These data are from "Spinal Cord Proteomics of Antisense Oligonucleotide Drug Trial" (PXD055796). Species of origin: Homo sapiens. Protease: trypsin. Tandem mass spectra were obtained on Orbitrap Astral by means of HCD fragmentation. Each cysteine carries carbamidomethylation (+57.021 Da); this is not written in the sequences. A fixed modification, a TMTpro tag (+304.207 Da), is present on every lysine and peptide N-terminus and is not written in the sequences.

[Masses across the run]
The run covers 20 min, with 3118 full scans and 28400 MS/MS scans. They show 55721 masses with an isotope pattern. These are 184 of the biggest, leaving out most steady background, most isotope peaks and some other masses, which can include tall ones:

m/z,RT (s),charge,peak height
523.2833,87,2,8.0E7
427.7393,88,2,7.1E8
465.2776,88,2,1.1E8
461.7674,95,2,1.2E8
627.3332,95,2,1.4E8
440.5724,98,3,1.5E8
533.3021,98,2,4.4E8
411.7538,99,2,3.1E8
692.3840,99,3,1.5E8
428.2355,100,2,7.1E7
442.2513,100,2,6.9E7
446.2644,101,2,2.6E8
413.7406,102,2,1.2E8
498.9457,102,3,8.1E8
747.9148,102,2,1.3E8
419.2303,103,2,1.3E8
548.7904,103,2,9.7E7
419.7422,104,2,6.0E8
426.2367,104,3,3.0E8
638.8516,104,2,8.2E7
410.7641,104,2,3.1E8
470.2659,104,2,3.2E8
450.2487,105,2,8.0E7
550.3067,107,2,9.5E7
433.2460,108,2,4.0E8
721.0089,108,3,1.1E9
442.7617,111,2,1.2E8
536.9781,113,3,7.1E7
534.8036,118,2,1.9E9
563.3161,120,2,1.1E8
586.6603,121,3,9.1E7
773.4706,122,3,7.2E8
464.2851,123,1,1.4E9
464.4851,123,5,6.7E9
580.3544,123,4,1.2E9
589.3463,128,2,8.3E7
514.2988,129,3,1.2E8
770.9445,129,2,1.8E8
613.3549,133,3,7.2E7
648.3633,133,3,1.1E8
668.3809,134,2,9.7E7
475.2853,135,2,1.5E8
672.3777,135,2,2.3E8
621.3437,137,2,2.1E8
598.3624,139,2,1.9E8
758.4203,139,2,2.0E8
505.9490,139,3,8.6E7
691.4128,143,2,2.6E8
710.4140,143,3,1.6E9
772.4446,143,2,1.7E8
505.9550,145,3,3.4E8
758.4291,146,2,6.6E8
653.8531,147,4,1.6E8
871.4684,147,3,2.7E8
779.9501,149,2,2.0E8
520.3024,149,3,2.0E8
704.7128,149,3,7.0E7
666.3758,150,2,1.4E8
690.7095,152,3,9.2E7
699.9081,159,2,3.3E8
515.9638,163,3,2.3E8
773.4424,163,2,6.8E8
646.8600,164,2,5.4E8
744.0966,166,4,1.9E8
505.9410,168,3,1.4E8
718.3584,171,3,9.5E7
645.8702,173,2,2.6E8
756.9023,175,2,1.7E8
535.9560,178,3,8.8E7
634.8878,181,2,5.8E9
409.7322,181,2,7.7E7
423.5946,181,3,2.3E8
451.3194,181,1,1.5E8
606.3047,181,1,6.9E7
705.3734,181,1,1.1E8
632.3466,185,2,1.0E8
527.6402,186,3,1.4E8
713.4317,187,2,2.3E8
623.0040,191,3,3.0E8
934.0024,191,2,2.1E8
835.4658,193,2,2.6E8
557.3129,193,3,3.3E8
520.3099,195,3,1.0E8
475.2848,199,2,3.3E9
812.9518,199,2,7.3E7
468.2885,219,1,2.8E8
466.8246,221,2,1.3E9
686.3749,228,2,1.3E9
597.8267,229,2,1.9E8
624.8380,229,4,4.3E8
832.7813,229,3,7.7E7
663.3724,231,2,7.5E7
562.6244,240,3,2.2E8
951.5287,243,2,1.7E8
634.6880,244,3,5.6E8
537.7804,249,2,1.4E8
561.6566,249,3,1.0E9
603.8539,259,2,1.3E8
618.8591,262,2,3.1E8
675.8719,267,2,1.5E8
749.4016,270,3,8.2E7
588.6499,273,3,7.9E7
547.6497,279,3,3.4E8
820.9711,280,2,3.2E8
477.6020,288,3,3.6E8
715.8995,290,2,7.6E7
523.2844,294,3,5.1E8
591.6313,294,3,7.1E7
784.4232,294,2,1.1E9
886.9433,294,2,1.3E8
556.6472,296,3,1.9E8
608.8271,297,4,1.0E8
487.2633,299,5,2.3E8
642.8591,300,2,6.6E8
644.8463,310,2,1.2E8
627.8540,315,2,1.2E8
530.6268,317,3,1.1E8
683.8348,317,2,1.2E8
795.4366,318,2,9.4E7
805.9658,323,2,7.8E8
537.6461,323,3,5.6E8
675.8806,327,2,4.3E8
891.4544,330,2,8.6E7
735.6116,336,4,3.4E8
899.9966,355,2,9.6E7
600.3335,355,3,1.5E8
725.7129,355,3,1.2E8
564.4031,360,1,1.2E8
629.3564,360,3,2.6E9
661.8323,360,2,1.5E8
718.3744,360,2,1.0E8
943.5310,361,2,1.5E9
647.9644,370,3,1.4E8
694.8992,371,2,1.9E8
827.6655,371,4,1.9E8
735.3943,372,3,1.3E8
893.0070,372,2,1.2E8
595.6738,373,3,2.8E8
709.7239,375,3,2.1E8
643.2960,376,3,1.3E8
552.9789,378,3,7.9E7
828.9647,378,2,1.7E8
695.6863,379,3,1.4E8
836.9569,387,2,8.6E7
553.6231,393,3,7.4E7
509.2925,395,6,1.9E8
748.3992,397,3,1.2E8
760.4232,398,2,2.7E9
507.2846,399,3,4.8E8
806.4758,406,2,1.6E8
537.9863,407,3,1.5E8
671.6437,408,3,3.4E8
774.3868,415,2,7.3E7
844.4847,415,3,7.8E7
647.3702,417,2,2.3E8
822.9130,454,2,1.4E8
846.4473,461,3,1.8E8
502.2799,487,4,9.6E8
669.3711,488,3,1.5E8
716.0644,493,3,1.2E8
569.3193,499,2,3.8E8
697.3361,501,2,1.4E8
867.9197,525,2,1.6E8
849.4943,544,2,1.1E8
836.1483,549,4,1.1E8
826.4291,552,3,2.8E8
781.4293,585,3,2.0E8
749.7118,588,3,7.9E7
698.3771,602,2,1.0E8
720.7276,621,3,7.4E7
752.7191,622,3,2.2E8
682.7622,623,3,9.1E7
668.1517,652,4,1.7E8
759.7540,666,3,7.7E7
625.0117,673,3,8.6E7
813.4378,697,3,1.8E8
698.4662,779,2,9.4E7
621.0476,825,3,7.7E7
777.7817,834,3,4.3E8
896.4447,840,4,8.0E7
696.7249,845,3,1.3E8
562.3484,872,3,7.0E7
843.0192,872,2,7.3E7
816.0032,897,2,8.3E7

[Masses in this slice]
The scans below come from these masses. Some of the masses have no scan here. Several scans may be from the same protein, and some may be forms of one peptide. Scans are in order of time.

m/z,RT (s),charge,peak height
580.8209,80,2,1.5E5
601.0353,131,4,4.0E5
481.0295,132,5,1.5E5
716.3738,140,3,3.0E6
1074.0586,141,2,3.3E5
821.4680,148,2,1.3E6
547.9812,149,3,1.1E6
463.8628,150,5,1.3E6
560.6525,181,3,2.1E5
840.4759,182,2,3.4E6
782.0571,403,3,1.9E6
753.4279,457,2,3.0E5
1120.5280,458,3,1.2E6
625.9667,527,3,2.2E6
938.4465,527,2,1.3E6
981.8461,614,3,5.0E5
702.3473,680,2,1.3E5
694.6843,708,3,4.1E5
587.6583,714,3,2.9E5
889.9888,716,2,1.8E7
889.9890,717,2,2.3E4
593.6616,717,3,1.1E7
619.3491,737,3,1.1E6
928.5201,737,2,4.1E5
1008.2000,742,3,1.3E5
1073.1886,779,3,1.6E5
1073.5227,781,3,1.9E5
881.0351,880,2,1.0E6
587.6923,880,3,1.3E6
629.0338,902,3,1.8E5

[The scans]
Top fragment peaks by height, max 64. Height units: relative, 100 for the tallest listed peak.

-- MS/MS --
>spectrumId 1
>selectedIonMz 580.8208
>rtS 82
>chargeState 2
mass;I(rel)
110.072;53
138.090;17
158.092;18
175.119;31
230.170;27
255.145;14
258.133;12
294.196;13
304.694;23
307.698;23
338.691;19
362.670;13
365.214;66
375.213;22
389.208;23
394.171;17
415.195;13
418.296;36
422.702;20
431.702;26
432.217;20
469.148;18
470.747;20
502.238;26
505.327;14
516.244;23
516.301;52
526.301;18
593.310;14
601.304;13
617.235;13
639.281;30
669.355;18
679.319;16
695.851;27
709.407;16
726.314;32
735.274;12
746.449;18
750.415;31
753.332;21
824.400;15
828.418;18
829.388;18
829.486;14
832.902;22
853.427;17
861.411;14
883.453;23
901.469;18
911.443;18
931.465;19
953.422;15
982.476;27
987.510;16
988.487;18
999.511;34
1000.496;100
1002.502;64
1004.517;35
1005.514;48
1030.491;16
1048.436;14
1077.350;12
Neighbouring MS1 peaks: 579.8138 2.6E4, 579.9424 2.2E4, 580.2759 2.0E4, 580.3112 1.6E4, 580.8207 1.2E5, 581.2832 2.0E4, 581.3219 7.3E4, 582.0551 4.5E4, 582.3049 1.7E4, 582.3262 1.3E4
Fragment ions: 175.119 is y1; 432.217 is y3; 418.296 is b1; 505.327 is b2; 365.214 is b4^2; 158.092 is y1-17; 415.195 is y3-17; 639.281 is y5-17; 726.314 is y6-17; 110.072 is imm H
Plausible peptides: {"LSHSQER": "likely"}

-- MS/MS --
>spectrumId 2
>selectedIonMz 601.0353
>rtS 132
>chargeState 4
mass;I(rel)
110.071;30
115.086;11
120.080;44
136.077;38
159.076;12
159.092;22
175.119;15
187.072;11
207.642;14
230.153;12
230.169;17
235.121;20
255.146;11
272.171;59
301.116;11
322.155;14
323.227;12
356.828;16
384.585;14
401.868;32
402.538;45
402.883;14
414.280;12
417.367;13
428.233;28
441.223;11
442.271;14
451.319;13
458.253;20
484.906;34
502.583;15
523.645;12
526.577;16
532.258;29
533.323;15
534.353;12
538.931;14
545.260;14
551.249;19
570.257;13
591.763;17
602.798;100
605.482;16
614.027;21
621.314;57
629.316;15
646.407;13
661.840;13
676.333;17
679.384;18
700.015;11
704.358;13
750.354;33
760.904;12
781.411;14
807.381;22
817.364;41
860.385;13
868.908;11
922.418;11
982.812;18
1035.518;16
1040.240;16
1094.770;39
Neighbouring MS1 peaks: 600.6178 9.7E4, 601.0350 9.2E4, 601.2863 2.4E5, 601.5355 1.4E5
Fragment ions: 175.119 is y1; 272.171 is y2; 458.253 is y3; 621.314 is y4; 750.354 is y5; 807.381 is y6; 442.271 is b1; 428.233 is b4^2; 602.798 is b7^2; 676.333 is b8^2; 532.258 is b10^3; 255.146 is y2-17; 441.223 is y3-17; 414.280 is a1; 159.076 is internal-GE-28; 187.072 is internal-GE; 301.116 is internal-ENG; 110.071 is imm H; 120.080 is imm F; 136.077 is imm Y; 159.092 is imm W
Plausible peptides: {"HCPRPHDFENGEYWPR": "near certain"}

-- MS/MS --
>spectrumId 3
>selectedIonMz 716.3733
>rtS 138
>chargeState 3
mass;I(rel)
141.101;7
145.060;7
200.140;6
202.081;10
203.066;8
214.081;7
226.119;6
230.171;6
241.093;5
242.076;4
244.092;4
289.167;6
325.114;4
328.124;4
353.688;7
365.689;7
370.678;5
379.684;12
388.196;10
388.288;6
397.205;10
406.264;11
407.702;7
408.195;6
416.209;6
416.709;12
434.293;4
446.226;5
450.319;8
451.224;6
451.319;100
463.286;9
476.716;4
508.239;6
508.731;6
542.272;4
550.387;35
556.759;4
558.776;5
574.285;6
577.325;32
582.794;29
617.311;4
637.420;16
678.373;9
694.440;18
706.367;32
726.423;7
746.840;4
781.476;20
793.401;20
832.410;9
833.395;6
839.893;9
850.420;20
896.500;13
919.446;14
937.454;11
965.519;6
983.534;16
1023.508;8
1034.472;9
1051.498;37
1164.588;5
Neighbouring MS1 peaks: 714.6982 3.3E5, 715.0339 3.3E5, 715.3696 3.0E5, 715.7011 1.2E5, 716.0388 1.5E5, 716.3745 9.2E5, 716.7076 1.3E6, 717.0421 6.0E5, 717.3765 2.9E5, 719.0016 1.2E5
Fragment ions: 451.319 is y1; 550.387 is y2; 637.420 is y3; 694.440 is y4; 781.476 is y5; 896.500 is y6; 983.534 is y7; 406.264 is b1; 463.286 is b2; 577.325 is b3; 706.367 is b4; 793.401 is b5; 850.420 is b6; 937.454 is b7; 1051.498 is b8; 1164.588 is b9; 434.293 is y1-17; 965.519 is y7-18; 832.410 is b6-18; 833.395 is b6-17; 919.446 is b7-18; 1034.472 is b8-17; 678.373 is a4; 1023.508 is a8; 145.060 is internal-SG; 202.081 is internal-SN; 203.066 is internal-SD; 244.092 is internal-NE
Plausible peptides: {"TGNESGSNLSDSGSVK": "near certain"}

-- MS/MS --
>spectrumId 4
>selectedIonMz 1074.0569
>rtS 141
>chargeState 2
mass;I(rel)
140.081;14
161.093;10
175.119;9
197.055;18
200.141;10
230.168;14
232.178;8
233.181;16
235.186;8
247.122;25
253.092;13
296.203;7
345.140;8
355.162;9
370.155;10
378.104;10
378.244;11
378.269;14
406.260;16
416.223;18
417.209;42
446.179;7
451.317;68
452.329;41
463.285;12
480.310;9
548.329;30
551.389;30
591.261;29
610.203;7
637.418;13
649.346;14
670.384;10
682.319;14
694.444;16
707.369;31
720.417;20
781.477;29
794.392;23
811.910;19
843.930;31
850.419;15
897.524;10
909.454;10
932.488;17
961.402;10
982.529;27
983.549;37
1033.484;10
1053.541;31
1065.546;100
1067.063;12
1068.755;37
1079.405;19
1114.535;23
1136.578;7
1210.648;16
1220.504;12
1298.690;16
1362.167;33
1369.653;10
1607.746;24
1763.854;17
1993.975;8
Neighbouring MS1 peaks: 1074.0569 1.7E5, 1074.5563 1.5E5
The same neutral mass as scan 3, in a different charge state and at about the same time. The peaks in common include that scan's b1, b2, b6, y1, y3, y4, y5 and y7.
Fragment ions: 451.317 is y1; 637.418 is y3; 694.444 is y4; 781.477 is y5; 983.549 is y7; 1210.648 is y9; 649.346 is y10^2; 406.260 is b1; 463.285 is b2; 850.419 is b6; 1033.484 is b8-18; 378.269 is a1; 1065.546 is precursor-17^2
Plausible peptides: {"TGNESGSNLSDSGSVK": "near certain"}

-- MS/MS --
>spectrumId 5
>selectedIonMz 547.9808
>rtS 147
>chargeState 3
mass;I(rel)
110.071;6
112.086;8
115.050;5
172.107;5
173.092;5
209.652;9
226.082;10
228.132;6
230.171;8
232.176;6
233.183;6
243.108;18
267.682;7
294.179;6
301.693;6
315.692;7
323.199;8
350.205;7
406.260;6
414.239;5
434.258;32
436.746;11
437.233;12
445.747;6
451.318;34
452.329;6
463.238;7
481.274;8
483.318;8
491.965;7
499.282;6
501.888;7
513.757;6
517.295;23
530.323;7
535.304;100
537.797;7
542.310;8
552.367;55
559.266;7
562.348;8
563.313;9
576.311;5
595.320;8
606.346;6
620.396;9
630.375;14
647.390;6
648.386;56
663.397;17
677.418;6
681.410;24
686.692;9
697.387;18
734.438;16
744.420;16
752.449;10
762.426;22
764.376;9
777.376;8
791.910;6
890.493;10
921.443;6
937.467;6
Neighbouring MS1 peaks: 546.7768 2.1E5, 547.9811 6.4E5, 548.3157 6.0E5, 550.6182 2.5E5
Fragment ions: 451.318 is y1; 552.367 is y2; 681.410 is y3; 752.449 is y4; 434.258 is b1; 535.304 is b2; 648.386 is b3; 762.426 is b4; 890.493 is b5; 267.682 is y2-18^2; 663.397 is y3-18; 734.438 is y4-18; 517.295 is b2-18; 630.375 is b3-18; 744.420 is b4-18; 406.260 is a1; 620.396 is a3; 542.310 is precursor-17^3; 228.132 is internal-LN; 243.108 is internal-NQ
Plausible peptides: {"ETLNQAETK": "near certain"}

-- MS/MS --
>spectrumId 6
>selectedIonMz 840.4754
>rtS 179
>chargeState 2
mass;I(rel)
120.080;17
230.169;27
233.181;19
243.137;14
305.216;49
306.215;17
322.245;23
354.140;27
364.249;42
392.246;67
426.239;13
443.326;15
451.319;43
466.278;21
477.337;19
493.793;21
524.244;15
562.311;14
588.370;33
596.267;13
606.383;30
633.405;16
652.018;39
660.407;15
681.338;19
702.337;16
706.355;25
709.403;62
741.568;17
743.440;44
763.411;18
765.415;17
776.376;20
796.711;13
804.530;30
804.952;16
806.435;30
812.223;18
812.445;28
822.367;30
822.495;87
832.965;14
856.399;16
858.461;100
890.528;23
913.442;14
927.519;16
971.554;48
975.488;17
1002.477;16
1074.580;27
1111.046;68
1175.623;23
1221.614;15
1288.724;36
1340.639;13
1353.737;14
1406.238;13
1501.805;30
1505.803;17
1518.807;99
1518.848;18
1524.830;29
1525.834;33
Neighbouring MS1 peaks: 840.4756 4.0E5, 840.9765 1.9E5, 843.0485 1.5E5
Fragment ions: 451.319 is y1; 709.403 is y3; 822.495 is y4; 1074.580 is y6; 1175.623 is y7; 1288.724 is y8; 392.246 is b1; 606.383 is b3; 743.440 is b4; 858.461 is b5; 971.554 is b6; 588.370 is b3-18; 364.249 is a1; 477.337 is a2; 354.140 is internal-THD; 305.216 is tag ion
Plausible peptides: {"SITHDIEEK": "near certain"}

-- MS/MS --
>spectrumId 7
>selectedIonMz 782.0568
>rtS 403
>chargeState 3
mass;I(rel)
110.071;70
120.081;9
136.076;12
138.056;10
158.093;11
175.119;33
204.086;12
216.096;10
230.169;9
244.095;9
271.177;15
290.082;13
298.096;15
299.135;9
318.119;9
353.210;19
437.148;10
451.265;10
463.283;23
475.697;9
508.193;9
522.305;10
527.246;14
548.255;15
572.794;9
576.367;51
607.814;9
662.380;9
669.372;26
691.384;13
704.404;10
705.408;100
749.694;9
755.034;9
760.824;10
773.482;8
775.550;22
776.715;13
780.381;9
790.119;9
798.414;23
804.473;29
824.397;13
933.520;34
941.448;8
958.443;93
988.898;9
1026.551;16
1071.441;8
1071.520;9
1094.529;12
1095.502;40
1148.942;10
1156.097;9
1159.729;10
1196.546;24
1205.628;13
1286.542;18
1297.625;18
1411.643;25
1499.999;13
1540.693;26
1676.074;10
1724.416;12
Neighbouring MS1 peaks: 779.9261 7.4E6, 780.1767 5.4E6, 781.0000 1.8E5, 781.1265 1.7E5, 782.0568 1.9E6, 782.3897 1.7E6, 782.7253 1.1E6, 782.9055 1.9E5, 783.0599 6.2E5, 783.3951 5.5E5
Fragment ions: 175.119 is y1; 451.265 is y3; 522.305 is y4; 669.372 is y5; 798.414 is y6; 958.443 is y7; 1095.502 is y8; 548.255 is y8^2; 1196.546 is y9; 1411.643 is y11; 1540.693 is y12; 941.448 is y15^2; 463.283 is b2; 576.367 is b3; 705.408 is b4; 804.473 is b5; 933.520 is b6; 158.093 is y1-17; 271.177 is y2-17; 216.096 is internal-NT; 290.082 is internal-CE; 298.096 is internal-HC; 437.148 is internal-CEF; 110.071 is imm H; 120.081 is imm F; 136.076 is imm Y
Plausible peptides: {"GTIEVENTTHCEFAYLR": "near certain"}

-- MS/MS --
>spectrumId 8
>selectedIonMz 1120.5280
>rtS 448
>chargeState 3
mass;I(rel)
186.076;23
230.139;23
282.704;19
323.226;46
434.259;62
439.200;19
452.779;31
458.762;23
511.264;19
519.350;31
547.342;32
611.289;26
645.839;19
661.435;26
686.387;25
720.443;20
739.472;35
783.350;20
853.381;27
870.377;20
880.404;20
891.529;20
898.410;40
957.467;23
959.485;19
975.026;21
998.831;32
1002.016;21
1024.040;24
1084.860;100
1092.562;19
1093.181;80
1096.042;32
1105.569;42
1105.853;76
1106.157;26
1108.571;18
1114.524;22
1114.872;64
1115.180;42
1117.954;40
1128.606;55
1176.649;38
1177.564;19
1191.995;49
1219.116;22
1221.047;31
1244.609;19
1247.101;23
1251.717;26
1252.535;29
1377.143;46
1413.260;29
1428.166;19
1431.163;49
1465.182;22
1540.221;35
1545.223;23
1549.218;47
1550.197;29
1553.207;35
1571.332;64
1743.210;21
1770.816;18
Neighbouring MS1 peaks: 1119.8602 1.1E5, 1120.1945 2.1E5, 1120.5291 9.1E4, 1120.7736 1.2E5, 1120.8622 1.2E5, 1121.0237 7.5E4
Fragment ions: none
Plausible peptides: no peptide assigned

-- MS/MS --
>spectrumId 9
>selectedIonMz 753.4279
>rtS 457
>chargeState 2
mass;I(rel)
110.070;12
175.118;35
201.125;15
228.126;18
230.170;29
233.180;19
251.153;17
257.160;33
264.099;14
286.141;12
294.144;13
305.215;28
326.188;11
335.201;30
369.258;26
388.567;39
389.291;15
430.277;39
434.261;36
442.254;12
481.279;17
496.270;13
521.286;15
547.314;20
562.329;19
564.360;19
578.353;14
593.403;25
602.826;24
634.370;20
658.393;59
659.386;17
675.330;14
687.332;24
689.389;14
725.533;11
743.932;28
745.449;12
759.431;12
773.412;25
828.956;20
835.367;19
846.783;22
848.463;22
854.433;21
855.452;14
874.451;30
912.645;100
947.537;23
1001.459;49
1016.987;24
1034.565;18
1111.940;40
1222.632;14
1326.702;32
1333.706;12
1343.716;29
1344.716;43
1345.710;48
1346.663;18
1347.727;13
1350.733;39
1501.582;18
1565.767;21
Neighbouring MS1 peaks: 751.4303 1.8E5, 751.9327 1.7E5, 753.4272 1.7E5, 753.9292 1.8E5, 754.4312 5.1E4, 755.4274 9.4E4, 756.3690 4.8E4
Fragment ions: 175.118 is y1; 430.277 is y4; 658.393 is y6; 773.412 is y7; 434.261 is b1; 521.286 is b2; 634.370 is b3; 848.463 is b5; 947.537 is b6; 257.160 is y2-17; 855.452 is y8-17; 286.141 is internal-VEG; 305.215 is tag ion
Plausible peptides: {"ESIVDVEGVVR": "near certain"}

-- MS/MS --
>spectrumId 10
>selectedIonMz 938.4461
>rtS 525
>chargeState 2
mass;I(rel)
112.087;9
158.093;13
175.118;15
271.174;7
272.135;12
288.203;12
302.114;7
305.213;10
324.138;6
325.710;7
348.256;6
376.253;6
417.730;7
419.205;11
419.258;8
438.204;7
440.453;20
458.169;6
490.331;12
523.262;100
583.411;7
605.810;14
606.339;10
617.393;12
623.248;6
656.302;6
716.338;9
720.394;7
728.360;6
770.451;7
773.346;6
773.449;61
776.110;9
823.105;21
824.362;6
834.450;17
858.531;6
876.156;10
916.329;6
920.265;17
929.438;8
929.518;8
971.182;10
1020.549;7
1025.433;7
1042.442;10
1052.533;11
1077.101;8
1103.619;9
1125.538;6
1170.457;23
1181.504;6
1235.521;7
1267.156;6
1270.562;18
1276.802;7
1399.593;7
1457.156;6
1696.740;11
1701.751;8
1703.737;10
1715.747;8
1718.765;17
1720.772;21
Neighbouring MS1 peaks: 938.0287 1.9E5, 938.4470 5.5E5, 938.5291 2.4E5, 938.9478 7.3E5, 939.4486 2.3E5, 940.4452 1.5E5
Fragment ions: 175.118 is y1; 523.262 is y4; 824.362 is y6; 1042.442 is y8; 1270.562 is y10; 1399.593 is y11; 376.253 is b1; 606.339 is b3; 834.450 is b5; 1052.533 is b7; 1701.751 is b12; 158.093 is y1-17; 272.135 is y2-17; 419.205 is y3-17; 1025.433 is y8-17; 348.256 is a1; 929.438 is precursor-18^2; 112.087 is imm R-17; 305.213 is tag ion
Plausible peptides: {"ATEVEMSWDSFNR": "near certain"}

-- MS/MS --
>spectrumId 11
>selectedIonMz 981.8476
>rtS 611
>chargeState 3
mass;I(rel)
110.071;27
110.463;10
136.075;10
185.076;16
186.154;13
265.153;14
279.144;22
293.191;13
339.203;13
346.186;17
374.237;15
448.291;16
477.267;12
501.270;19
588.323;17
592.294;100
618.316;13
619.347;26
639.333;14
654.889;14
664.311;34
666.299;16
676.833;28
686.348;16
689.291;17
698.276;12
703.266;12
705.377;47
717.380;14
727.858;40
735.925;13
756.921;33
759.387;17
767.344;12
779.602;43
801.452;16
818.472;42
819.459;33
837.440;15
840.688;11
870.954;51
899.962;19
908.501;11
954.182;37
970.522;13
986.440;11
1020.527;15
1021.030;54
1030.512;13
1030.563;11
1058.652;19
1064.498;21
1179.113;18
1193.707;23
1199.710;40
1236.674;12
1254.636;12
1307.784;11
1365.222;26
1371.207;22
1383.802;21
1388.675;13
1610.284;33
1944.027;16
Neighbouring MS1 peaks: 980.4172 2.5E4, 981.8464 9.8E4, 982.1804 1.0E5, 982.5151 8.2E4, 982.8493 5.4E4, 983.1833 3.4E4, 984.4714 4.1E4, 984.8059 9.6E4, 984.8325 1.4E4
Fragment ions: 346.186 is y3; 759.387 is y6; 899.962 is y14^2; 477.267 is b2; 592.294 is b3; 705.377 is b4; 818.472 is b5; 1388.675 is b11; 339.203 is internal-LPAG; 110.071 is imm H; 136.075 is imm Y
Plausible peptides: {"GDDLLPAGTEDYIHIRIQQ[+0.9840]RNGR picked at isotope +1": "toss-up", "GDDLLPAGTEDYIHIRIQ[+0.9840]QRNGR picked at isotope +1": "long shot", "GDDLLPAGTEDYIHIRIQQRN[+0.9840]GR picked at isotope +1": "long shot"}

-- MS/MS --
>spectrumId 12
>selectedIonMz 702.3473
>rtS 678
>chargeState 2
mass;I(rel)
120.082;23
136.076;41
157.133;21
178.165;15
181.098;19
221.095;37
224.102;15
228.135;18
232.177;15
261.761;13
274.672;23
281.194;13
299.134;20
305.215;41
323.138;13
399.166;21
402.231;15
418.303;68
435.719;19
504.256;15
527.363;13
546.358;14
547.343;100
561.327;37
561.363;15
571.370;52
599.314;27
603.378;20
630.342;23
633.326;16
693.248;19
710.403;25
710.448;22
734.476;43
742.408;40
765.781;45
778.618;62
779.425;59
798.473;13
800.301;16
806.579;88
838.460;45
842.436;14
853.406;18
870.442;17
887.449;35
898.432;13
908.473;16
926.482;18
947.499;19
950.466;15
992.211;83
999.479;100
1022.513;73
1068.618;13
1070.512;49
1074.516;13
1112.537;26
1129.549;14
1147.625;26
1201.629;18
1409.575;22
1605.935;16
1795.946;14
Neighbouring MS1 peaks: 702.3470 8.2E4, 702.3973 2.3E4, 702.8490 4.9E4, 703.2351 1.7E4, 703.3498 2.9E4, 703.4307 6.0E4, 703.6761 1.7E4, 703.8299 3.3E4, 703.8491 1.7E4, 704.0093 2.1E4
Fragment ions: 221.095 is y2; 418.303 is b1; 547.343 is b2; 710.403 is b3; 870.442 is b4; 999.479 is b5; 1070.512 is b6; 842.436 is a4; 136.076 is imm Y; 305.215 is tag ion
Plausible peptides: {"LEYCEALAM": "near certain"}

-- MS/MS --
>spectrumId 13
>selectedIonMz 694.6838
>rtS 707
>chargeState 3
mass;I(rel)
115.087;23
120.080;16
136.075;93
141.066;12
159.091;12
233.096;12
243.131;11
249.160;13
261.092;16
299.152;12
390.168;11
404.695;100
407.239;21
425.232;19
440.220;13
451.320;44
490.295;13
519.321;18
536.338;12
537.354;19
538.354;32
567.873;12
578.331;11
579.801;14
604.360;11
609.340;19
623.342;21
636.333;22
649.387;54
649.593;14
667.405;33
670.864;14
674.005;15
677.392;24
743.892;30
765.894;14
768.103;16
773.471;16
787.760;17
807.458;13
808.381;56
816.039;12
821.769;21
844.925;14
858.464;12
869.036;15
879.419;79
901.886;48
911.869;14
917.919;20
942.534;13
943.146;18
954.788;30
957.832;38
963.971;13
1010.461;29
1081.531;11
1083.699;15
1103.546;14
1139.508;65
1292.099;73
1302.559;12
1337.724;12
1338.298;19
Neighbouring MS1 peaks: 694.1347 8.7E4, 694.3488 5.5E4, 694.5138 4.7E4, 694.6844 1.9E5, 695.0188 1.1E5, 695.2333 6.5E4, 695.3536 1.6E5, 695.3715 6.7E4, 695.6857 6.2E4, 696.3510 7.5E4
Fragment ions: 451.320 is y1; 538.354 is y2; 667.405 is y3; 808.381 is b4; 879.419 is b5; 1010.461 is b6; 1139.508 is b7; 1302.559 is b8; 649.387 is y3-18; 136.075 is imm Y
Plausible peptides: {"DVCEAMEYLESK": "near certain"}

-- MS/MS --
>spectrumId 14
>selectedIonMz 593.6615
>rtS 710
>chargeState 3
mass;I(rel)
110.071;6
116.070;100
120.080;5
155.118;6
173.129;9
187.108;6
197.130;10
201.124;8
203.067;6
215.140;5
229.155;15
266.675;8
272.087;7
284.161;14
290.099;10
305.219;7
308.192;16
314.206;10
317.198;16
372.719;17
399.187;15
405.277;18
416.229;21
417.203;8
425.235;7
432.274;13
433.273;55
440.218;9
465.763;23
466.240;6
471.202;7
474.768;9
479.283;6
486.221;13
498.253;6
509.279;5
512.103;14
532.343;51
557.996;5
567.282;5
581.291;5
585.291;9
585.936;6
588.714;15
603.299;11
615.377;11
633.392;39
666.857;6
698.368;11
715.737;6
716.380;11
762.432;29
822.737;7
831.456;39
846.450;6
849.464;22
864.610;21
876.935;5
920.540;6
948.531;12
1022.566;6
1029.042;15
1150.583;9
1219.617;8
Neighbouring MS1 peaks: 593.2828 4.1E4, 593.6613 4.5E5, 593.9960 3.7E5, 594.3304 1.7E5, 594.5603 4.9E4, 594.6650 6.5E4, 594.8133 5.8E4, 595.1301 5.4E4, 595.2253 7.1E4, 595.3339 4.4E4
Fragment ions: 116.070 is y1; 229.155 is y2; 831.456 is y8; 433.273 is b1; 532.343 is b2; 633.392 is b3; 762.432 is b4; 849.464 is b5; 948.531 is b6; 1150.583 is b8; 615.377 is b3-18; 1219.617 is b9-18; 405.277 is a1; 920.540 is a6; 173.129 is internal-VT-28; 187.108 is internal-SV; 197.130 is internal-IT-18; 201.124 is internal-VT; 203.067 is internal-SD; 215.140 is internal-IT; 272.087 is internal-SDS-18; 290.099 is internal-SDS; 314.206 is internal-ITV
Plausible peptides: {"QVTESVSDSITVLP": "near certain"}

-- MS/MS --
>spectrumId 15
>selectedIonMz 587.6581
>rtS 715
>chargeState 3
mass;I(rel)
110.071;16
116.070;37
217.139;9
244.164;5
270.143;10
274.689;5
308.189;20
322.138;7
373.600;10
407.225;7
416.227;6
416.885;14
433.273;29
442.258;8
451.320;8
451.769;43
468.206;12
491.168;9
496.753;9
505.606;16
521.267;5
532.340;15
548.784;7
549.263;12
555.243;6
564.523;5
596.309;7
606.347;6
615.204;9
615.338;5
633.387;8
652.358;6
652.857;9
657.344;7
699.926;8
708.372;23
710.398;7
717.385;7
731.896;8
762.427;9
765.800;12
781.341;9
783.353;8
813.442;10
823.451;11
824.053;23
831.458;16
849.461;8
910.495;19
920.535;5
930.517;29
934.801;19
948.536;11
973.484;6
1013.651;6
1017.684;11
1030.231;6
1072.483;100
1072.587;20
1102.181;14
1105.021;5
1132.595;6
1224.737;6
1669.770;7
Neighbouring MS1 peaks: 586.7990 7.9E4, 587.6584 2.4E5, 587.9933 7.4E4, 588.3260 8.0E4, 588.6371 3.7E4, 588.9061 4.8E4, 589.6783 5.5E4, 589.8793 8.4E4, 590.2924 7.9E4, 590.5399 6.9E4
Fragment ions: none
Plausible peptides: no reliable match

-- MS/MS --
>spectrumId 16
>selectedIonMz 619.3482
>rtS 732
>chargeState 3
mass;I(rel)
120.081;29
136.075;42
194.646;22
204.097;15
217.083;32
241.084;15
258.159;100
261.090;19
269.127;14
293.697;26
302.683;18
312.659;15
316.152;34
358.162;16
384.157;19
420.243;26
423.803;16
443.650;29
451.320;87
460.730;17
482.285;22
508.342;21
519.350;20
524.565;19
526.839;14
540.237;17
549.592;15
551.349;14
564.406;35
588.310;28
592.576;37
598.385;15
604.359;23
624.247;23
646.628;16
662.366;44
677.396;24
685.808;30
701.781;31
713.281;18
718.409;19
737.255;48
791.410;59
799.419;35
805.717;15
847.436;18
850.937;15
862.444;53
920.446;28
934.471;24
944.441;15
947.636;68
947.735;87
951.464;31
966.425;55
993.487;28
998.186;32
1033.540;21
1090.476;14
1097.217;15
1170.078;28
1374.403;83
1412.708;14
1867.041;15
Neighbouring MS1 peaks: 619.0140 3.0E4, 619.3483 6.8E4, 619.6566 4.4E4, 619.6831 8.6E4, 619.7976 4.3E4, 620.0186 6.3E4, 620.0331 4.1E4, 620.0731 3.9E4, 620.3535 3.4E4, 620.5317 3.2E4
Fragment ions: 451.320 is y1; 564.406 is y2; 420.243 is b1; 662.366 is b3; 791.410 is b4; 920.446 is b5; 1033.540 is b6
Plausible peptides: {"DLEEEIQMLK": "near certain"}

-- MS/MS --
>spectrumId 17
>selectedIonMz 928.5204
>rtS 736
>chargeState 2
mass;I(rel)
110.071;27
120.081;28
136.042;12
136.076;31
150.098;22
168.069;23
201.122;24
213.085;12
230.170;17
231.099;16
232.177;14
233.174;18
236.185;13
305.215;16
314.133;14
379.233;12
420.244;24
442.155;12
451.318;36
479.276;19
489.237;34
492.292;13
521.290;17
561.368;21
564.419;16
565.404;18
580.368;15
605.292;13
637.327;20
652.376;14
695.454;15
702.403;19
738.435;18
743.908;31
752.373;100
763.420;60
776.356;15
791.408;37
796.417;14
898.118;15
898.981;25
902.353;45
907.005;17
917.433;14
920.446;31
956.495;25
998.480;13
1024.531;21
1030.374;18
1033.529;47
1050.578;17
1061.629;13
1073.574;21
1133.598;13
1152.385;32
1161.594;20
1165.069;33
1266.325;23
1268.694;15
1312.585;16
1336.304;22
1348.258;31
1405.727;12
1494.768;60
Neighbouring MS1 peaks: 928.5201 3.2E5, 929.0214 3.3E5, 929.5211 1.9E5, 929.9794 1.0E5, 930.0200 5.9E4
The same neutral mass as scan 16, in a different charge state and at about the same time. Shared peaks include scan 16's b1, b4, b5, b6 and y1.
Fragment ions: 451.318 is y1; 695.454 is y3; 420.244 is b1; 791.408 is b4; 920.446 is b5; 1033.529 is b6; 1161.594 is b7; 1405.727 is b9; 1133.598 is a7; 305.215 is tag ion
Plausible peptides: {"DLEEEIQMLK": "very likely"}

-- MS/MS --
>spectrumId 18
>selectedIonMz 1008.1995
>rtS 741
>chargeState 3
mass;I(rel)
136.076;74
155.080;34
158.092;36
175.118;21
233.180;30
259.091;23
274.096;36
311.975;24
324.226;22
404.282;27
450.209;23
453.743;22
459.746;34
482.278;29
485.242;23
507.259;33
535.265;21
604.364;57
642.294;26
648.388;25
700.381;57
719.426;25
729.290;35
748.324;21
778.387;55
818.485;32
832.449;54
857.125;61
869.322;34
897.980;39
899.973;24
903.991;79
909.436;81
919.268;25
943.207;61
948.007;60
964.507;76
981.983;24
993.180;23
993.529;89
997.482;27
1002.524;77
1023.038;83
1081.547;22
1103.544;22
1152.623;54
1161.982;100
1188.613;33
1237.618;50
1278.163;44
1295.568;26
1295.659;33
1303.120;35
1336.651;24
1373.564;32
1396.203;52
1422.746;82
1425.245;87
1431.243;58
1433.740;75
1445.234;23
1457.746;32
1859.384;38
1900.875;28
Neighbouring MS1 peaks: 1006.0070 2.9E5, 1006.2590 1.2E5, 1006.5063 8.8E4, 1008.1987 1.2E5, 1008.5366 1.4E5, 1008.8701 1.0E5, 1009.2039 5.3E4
Fragment ions: 175.118 is y1; 832.449 is y7; 1237.618 is y10; 899.973 is y12^2; 964.507 is y13^2; 648.388 is b3; 719.426 is b4; 818.485 is b5; 1152.623 is b14^2; 158.092 is y1-17; 1002.524 is precursor-17^3; 136.076 is imm Y
Plausible peptides: {"ETLAVNYEKEEEFLTNELSR": "very likely"}

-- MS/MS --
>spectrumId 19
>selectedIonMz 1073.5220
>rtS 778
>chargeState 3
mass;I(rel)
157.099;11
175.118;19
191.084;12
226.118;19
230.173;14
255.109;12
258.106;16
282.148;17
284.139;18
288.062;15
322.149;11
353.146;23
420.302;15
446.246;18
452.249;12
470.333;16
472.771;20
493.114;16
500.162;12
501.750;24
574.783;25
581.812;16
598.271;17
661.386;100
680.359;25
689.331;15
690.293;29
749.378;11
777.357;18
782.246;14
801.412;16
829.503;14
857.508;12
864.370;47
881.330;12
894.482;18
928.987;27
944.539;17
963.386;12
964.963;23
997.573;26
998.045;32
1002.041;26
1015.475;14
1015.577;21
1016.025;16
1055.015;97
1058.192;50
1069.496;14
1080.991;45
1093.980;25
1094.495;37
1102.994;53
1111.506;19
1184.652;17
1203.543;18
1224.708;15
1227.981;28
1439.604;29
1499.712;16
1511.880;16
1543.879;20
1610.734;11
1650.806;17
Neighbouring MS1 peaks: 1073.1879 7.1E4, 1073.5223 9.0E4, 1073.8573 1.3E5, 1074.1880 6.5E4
Fragment ions: 175.118 is y1; 864.370 is y7; 1439.604 is y12; 661.386 is b3; 857.508 is b5; 944.539 is b6; 1015.577 is b7; 997.573 is b7-18
Plausible peptides: {"LDQPVSAPPSPRDISMEIDSPENMMR picked at isotope +2": "very likely"}

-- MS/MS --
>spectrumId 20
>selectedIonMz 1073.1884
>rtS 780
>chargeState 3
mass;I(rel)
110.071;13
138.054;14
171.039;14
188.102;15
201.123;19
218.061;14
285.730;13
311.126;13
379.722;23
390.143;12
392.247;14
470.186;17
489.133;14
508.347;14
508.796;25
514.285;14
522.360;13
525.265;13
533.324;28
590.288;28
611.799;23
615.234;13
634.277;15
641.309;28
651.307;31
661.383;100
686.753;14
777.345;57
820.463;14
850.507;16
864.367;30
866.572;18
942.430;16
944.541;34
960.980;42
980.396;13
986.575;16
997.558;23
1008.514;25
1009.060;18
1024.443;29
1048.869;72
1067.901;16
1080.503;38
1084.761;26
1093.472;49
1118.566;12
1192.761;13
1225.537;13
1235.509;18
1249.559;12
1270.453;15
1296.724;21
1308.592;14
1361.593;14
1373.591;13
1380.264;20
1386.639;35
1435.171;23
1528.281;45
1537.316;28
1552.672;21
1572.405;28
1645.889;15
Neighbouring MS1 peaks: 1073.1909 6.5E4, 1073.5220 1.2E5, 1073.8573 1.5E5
Fragment ions: 777.345 is y6; 864.367 is y7; 1552.672 is y13; 533.324 is b2; 661.383 is b3; 944.541 is b6; 1296.724 is b10; 1093.472 is y19-17^2; 997.558 is b7-18; 651.307 is internal-PPSPR[+0.9840]D
Plausible peptides: {"LDQPVSAPPSPR[+0.9840]DISMEIDSPENMMR": "toss-up"}

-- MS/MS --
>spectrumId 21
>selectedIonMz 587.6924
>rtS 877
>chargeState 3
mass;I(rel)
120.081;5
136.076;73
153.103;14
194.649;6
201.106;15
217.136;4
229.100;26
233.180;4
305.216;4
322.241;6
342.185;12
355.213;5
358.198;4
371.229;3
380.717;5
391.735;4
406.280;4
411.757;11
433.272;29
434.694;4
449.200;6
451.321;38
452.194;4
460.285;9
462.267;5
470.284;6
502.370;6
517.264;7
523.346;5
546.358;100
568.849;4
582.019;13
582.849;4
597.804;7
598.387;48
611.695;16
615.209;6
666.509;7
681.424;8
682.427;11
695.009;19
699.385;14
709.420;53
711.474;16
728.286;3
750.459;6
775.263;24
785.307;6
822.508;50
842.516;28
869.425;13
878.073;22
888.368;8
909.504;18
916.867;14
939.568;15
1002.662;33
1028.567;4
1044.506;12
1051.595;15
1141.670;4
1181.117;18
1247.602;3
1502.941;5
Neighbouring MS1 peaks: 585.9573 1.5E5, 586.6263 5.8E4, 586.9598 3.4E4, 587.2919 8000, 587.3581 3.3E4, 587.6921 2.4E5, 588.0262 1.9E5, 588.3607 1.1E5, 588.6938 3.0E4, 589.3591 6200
Fragment ions: 451.321 is y1; 598.387 is y2; 711.474 is y3; 842.516 is y4; 939.568 is y5; 470.284 is y5^2; 433.272 is b1; 546.358 is b2; 709.420 is b3; 822.508 is b4; 681.424 is a3; 582.019 is precursor-17^3; 201.106 is internal-PM-28; 229.100 is internal-PM; 342.185 is internal-LPM; 120.081 is imm F; 136.076 is imm Y; 305.216 is tag ion
Plausible peptides: {"QLYLPMLFK": "near certain"}

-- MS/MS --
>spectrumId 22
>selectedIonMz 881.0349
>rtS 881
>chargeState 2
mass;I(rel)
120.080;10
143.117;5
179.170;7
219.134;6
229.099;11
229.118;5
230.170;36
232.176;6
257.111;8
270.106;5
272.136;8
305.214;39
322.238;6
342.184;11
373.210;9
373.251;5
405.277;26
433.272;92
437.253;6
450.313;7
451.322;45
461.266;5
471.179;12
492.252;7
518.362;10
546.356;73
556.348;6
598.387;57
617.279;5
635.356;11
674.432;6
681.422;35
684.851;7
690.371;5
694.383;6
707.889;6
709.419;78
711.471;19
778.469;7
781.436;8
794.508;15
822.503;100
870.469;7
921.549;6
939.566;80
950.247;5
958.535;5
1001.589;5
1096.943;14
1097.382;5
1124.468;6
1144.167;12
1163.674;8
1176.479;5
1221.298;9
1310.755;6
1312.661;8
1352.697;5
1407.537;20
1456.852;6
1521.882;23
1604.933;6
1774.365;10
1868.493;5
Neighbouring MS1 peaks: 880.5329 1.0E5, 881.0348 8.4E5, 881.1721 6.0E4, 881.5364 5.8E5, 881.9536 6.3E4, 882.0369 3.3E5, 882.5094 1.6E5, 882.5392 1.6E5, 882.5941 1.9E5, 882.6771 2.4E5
Same neutral mass as scan 21, at another charge and at about the same time. Shared peaks include that scan's b1, b2, b3, b4, y1, y2, y3 and y5.
Fragment ions: 451.322 is y1; 598.387 is y2; 711.471 is y3; 939.566 is y5; 433.272 is b1; 546.356 is b2; 709.419 is b3; 822.503 is b4; 1163.674 is b7; 1310.755 is b8; 405.277 is a1; 518.362 is a2; 681.422 is a3; 794.508 is a4; 229.099 is internal-PM; 342.184 is internal-LPM; 120.080 is imm F; 305.214 is tag ion
Plausible peptides: {"QLYLPMLFK": "near certain"}

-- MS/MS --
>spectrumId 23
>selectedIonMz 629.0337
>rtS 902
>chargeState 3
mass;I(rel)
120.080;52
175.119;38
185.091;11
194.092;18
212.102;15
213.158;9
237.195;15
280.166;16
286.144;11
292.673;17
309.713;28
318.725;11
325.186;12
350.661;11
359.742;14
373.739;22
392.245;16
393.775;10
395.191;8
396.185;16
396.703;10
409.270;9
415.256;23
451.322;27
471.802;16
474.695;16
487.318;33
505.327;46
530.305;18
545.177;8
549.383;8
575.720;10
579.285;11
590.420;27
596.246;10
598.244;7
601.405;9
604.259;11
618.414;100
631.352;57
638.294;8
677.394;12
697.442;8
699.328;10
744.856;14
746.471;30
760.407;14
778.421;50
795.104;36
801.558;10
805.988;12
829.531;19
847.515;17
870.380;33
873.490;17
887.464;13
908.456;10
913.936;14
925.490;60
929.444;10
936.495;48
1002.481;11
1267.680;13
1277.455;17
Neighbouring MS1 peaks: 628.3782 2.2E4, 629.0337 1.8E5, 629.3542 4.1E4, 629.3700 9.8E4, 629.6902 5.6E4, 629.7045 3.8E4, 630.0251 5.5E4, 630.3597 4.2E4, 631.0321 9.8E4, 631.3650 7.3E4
Fragment ions: 175.119 is y1; 530.305 is y4; 631.352 is y5; 778.421 is y6; 925.490 is y7; 1267.680 is y10; 392.245 is b1; 505.327 is b2; 618.414 is b3; 746.471 is b4; 847.515 is b5; 760.407 is y6-18; 908.456 is y7-17; 487.318 is b2-18; 590.420 is a3; 120.080 is imm F
Plausible peptides: {"SLLQTLFFTNQLR": "near certain"}

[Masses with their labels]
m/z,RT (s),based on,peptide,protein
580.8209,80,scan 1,LSHSQER (uncertain),"TPR, if the peptide is right"
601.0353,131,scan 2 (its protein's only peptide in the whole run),HCPRPHDFENGEYWPR,CFB (rests on one peptide)
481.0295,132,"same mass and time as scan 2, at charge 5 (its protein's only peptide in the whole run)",HCPRPHDFENGEYWPR,CFB (rests on one peptide)
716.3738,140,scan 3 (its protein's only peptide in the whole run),TGNESGSNLSDSGSVK,CLIP2 (rests on one peptide)
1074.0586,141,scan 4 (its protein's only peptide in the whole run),TGNESGSNLSDSGSVK,CLIP2 (rests on one peptide)
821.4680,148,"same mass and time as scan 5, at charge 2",ETLNQAETK,TPR
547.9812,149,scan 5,ETLNQAETK,TPR
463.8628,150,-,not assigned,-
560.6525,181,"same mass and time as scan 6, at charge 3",SITHDIEEK,SEPTIN9
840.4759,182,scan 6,SITHDIEEK,SEPTIN9
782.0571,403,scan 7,GTIEVENTTHCEFAYLR,SEPTIN9
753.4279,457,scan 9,ESIVDVEGVVR,DARS1
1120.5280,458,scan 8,not assigned,-
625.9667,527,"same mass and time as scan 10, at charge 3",ATEVEMSWDSFNR,AVIL
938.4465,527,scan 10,ATEVEMSWDSFNR,AVIL
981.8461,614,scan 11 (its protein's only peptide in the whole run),GDDLLPAGTEDYIHIRIQQ[+0.9840]RNGR picked at isotope +1 (only a guess),"EIF1B (or a close relative), if the peptide is right (rests on one peptide)"
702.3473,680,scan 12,LEYCEALAM,DARS1
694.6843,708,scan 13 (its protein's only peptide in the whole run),DVCEAMEYLESK,BTK (rests on one peptide)
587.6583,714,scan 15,not assigned,-
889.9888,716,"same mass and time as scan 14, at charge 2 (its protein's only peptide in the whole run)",QVTESVSDSITVLP,CUTA (rests on one peptide)
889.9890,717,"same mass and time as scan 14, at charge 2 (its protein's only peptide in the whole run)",QVTESVSDSITVLP,CUTA (rests on one peptide)
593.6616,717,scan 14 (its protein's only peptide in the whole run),QVTESVSDSITVLP,CUTA (rests on one peptide)
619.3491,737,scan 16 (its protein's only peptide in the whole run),DLEEEIQMLK,ERC1 (rests on one peptide)
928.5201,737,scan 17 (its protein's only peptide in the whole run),DLEEEIQMLK,ERC1 (rests on one peptide)
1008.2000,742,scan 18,ETLAVNYEKEEEFLTNELSR,CCDC6
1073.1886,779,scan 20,LDQPVSAPPSPR[+0.9840]DISMEIDSPENMMR (only a guess),"CCDC6, if the peptide is right"
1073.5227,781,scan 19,LDQPVSAPPSPRDISMEIDSPENMMR picked at isotope +2,CCDC6
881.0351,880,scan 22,QLYLPMLFK,XPO1
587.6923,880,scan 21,QLYLPMLFK,XPO1
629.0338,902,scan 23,SLLQTLFFTNQLR,USP7

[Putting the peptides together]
- Scans 6 and 7: 2 peptides of Septin-9 (SEPTIN9, Q9UHD8). These scans cover residues 344-352 and 521-537 of its 586 residues.
- Scans 9 and 12: 2 peptides of Aspartate--tRNA ligase, cytoplasmic (DARS1, P14868). These scans cover residues 111-121 and 346-354 of its 501 residues.
- Scans 18 and 19: 2 peptides of Coiled-coil domain-containing protein 6 (CCDC6, Q16204). These scans cover residues 128-147 and 235-260 of its 474 residues. Scan 20 may belong here too.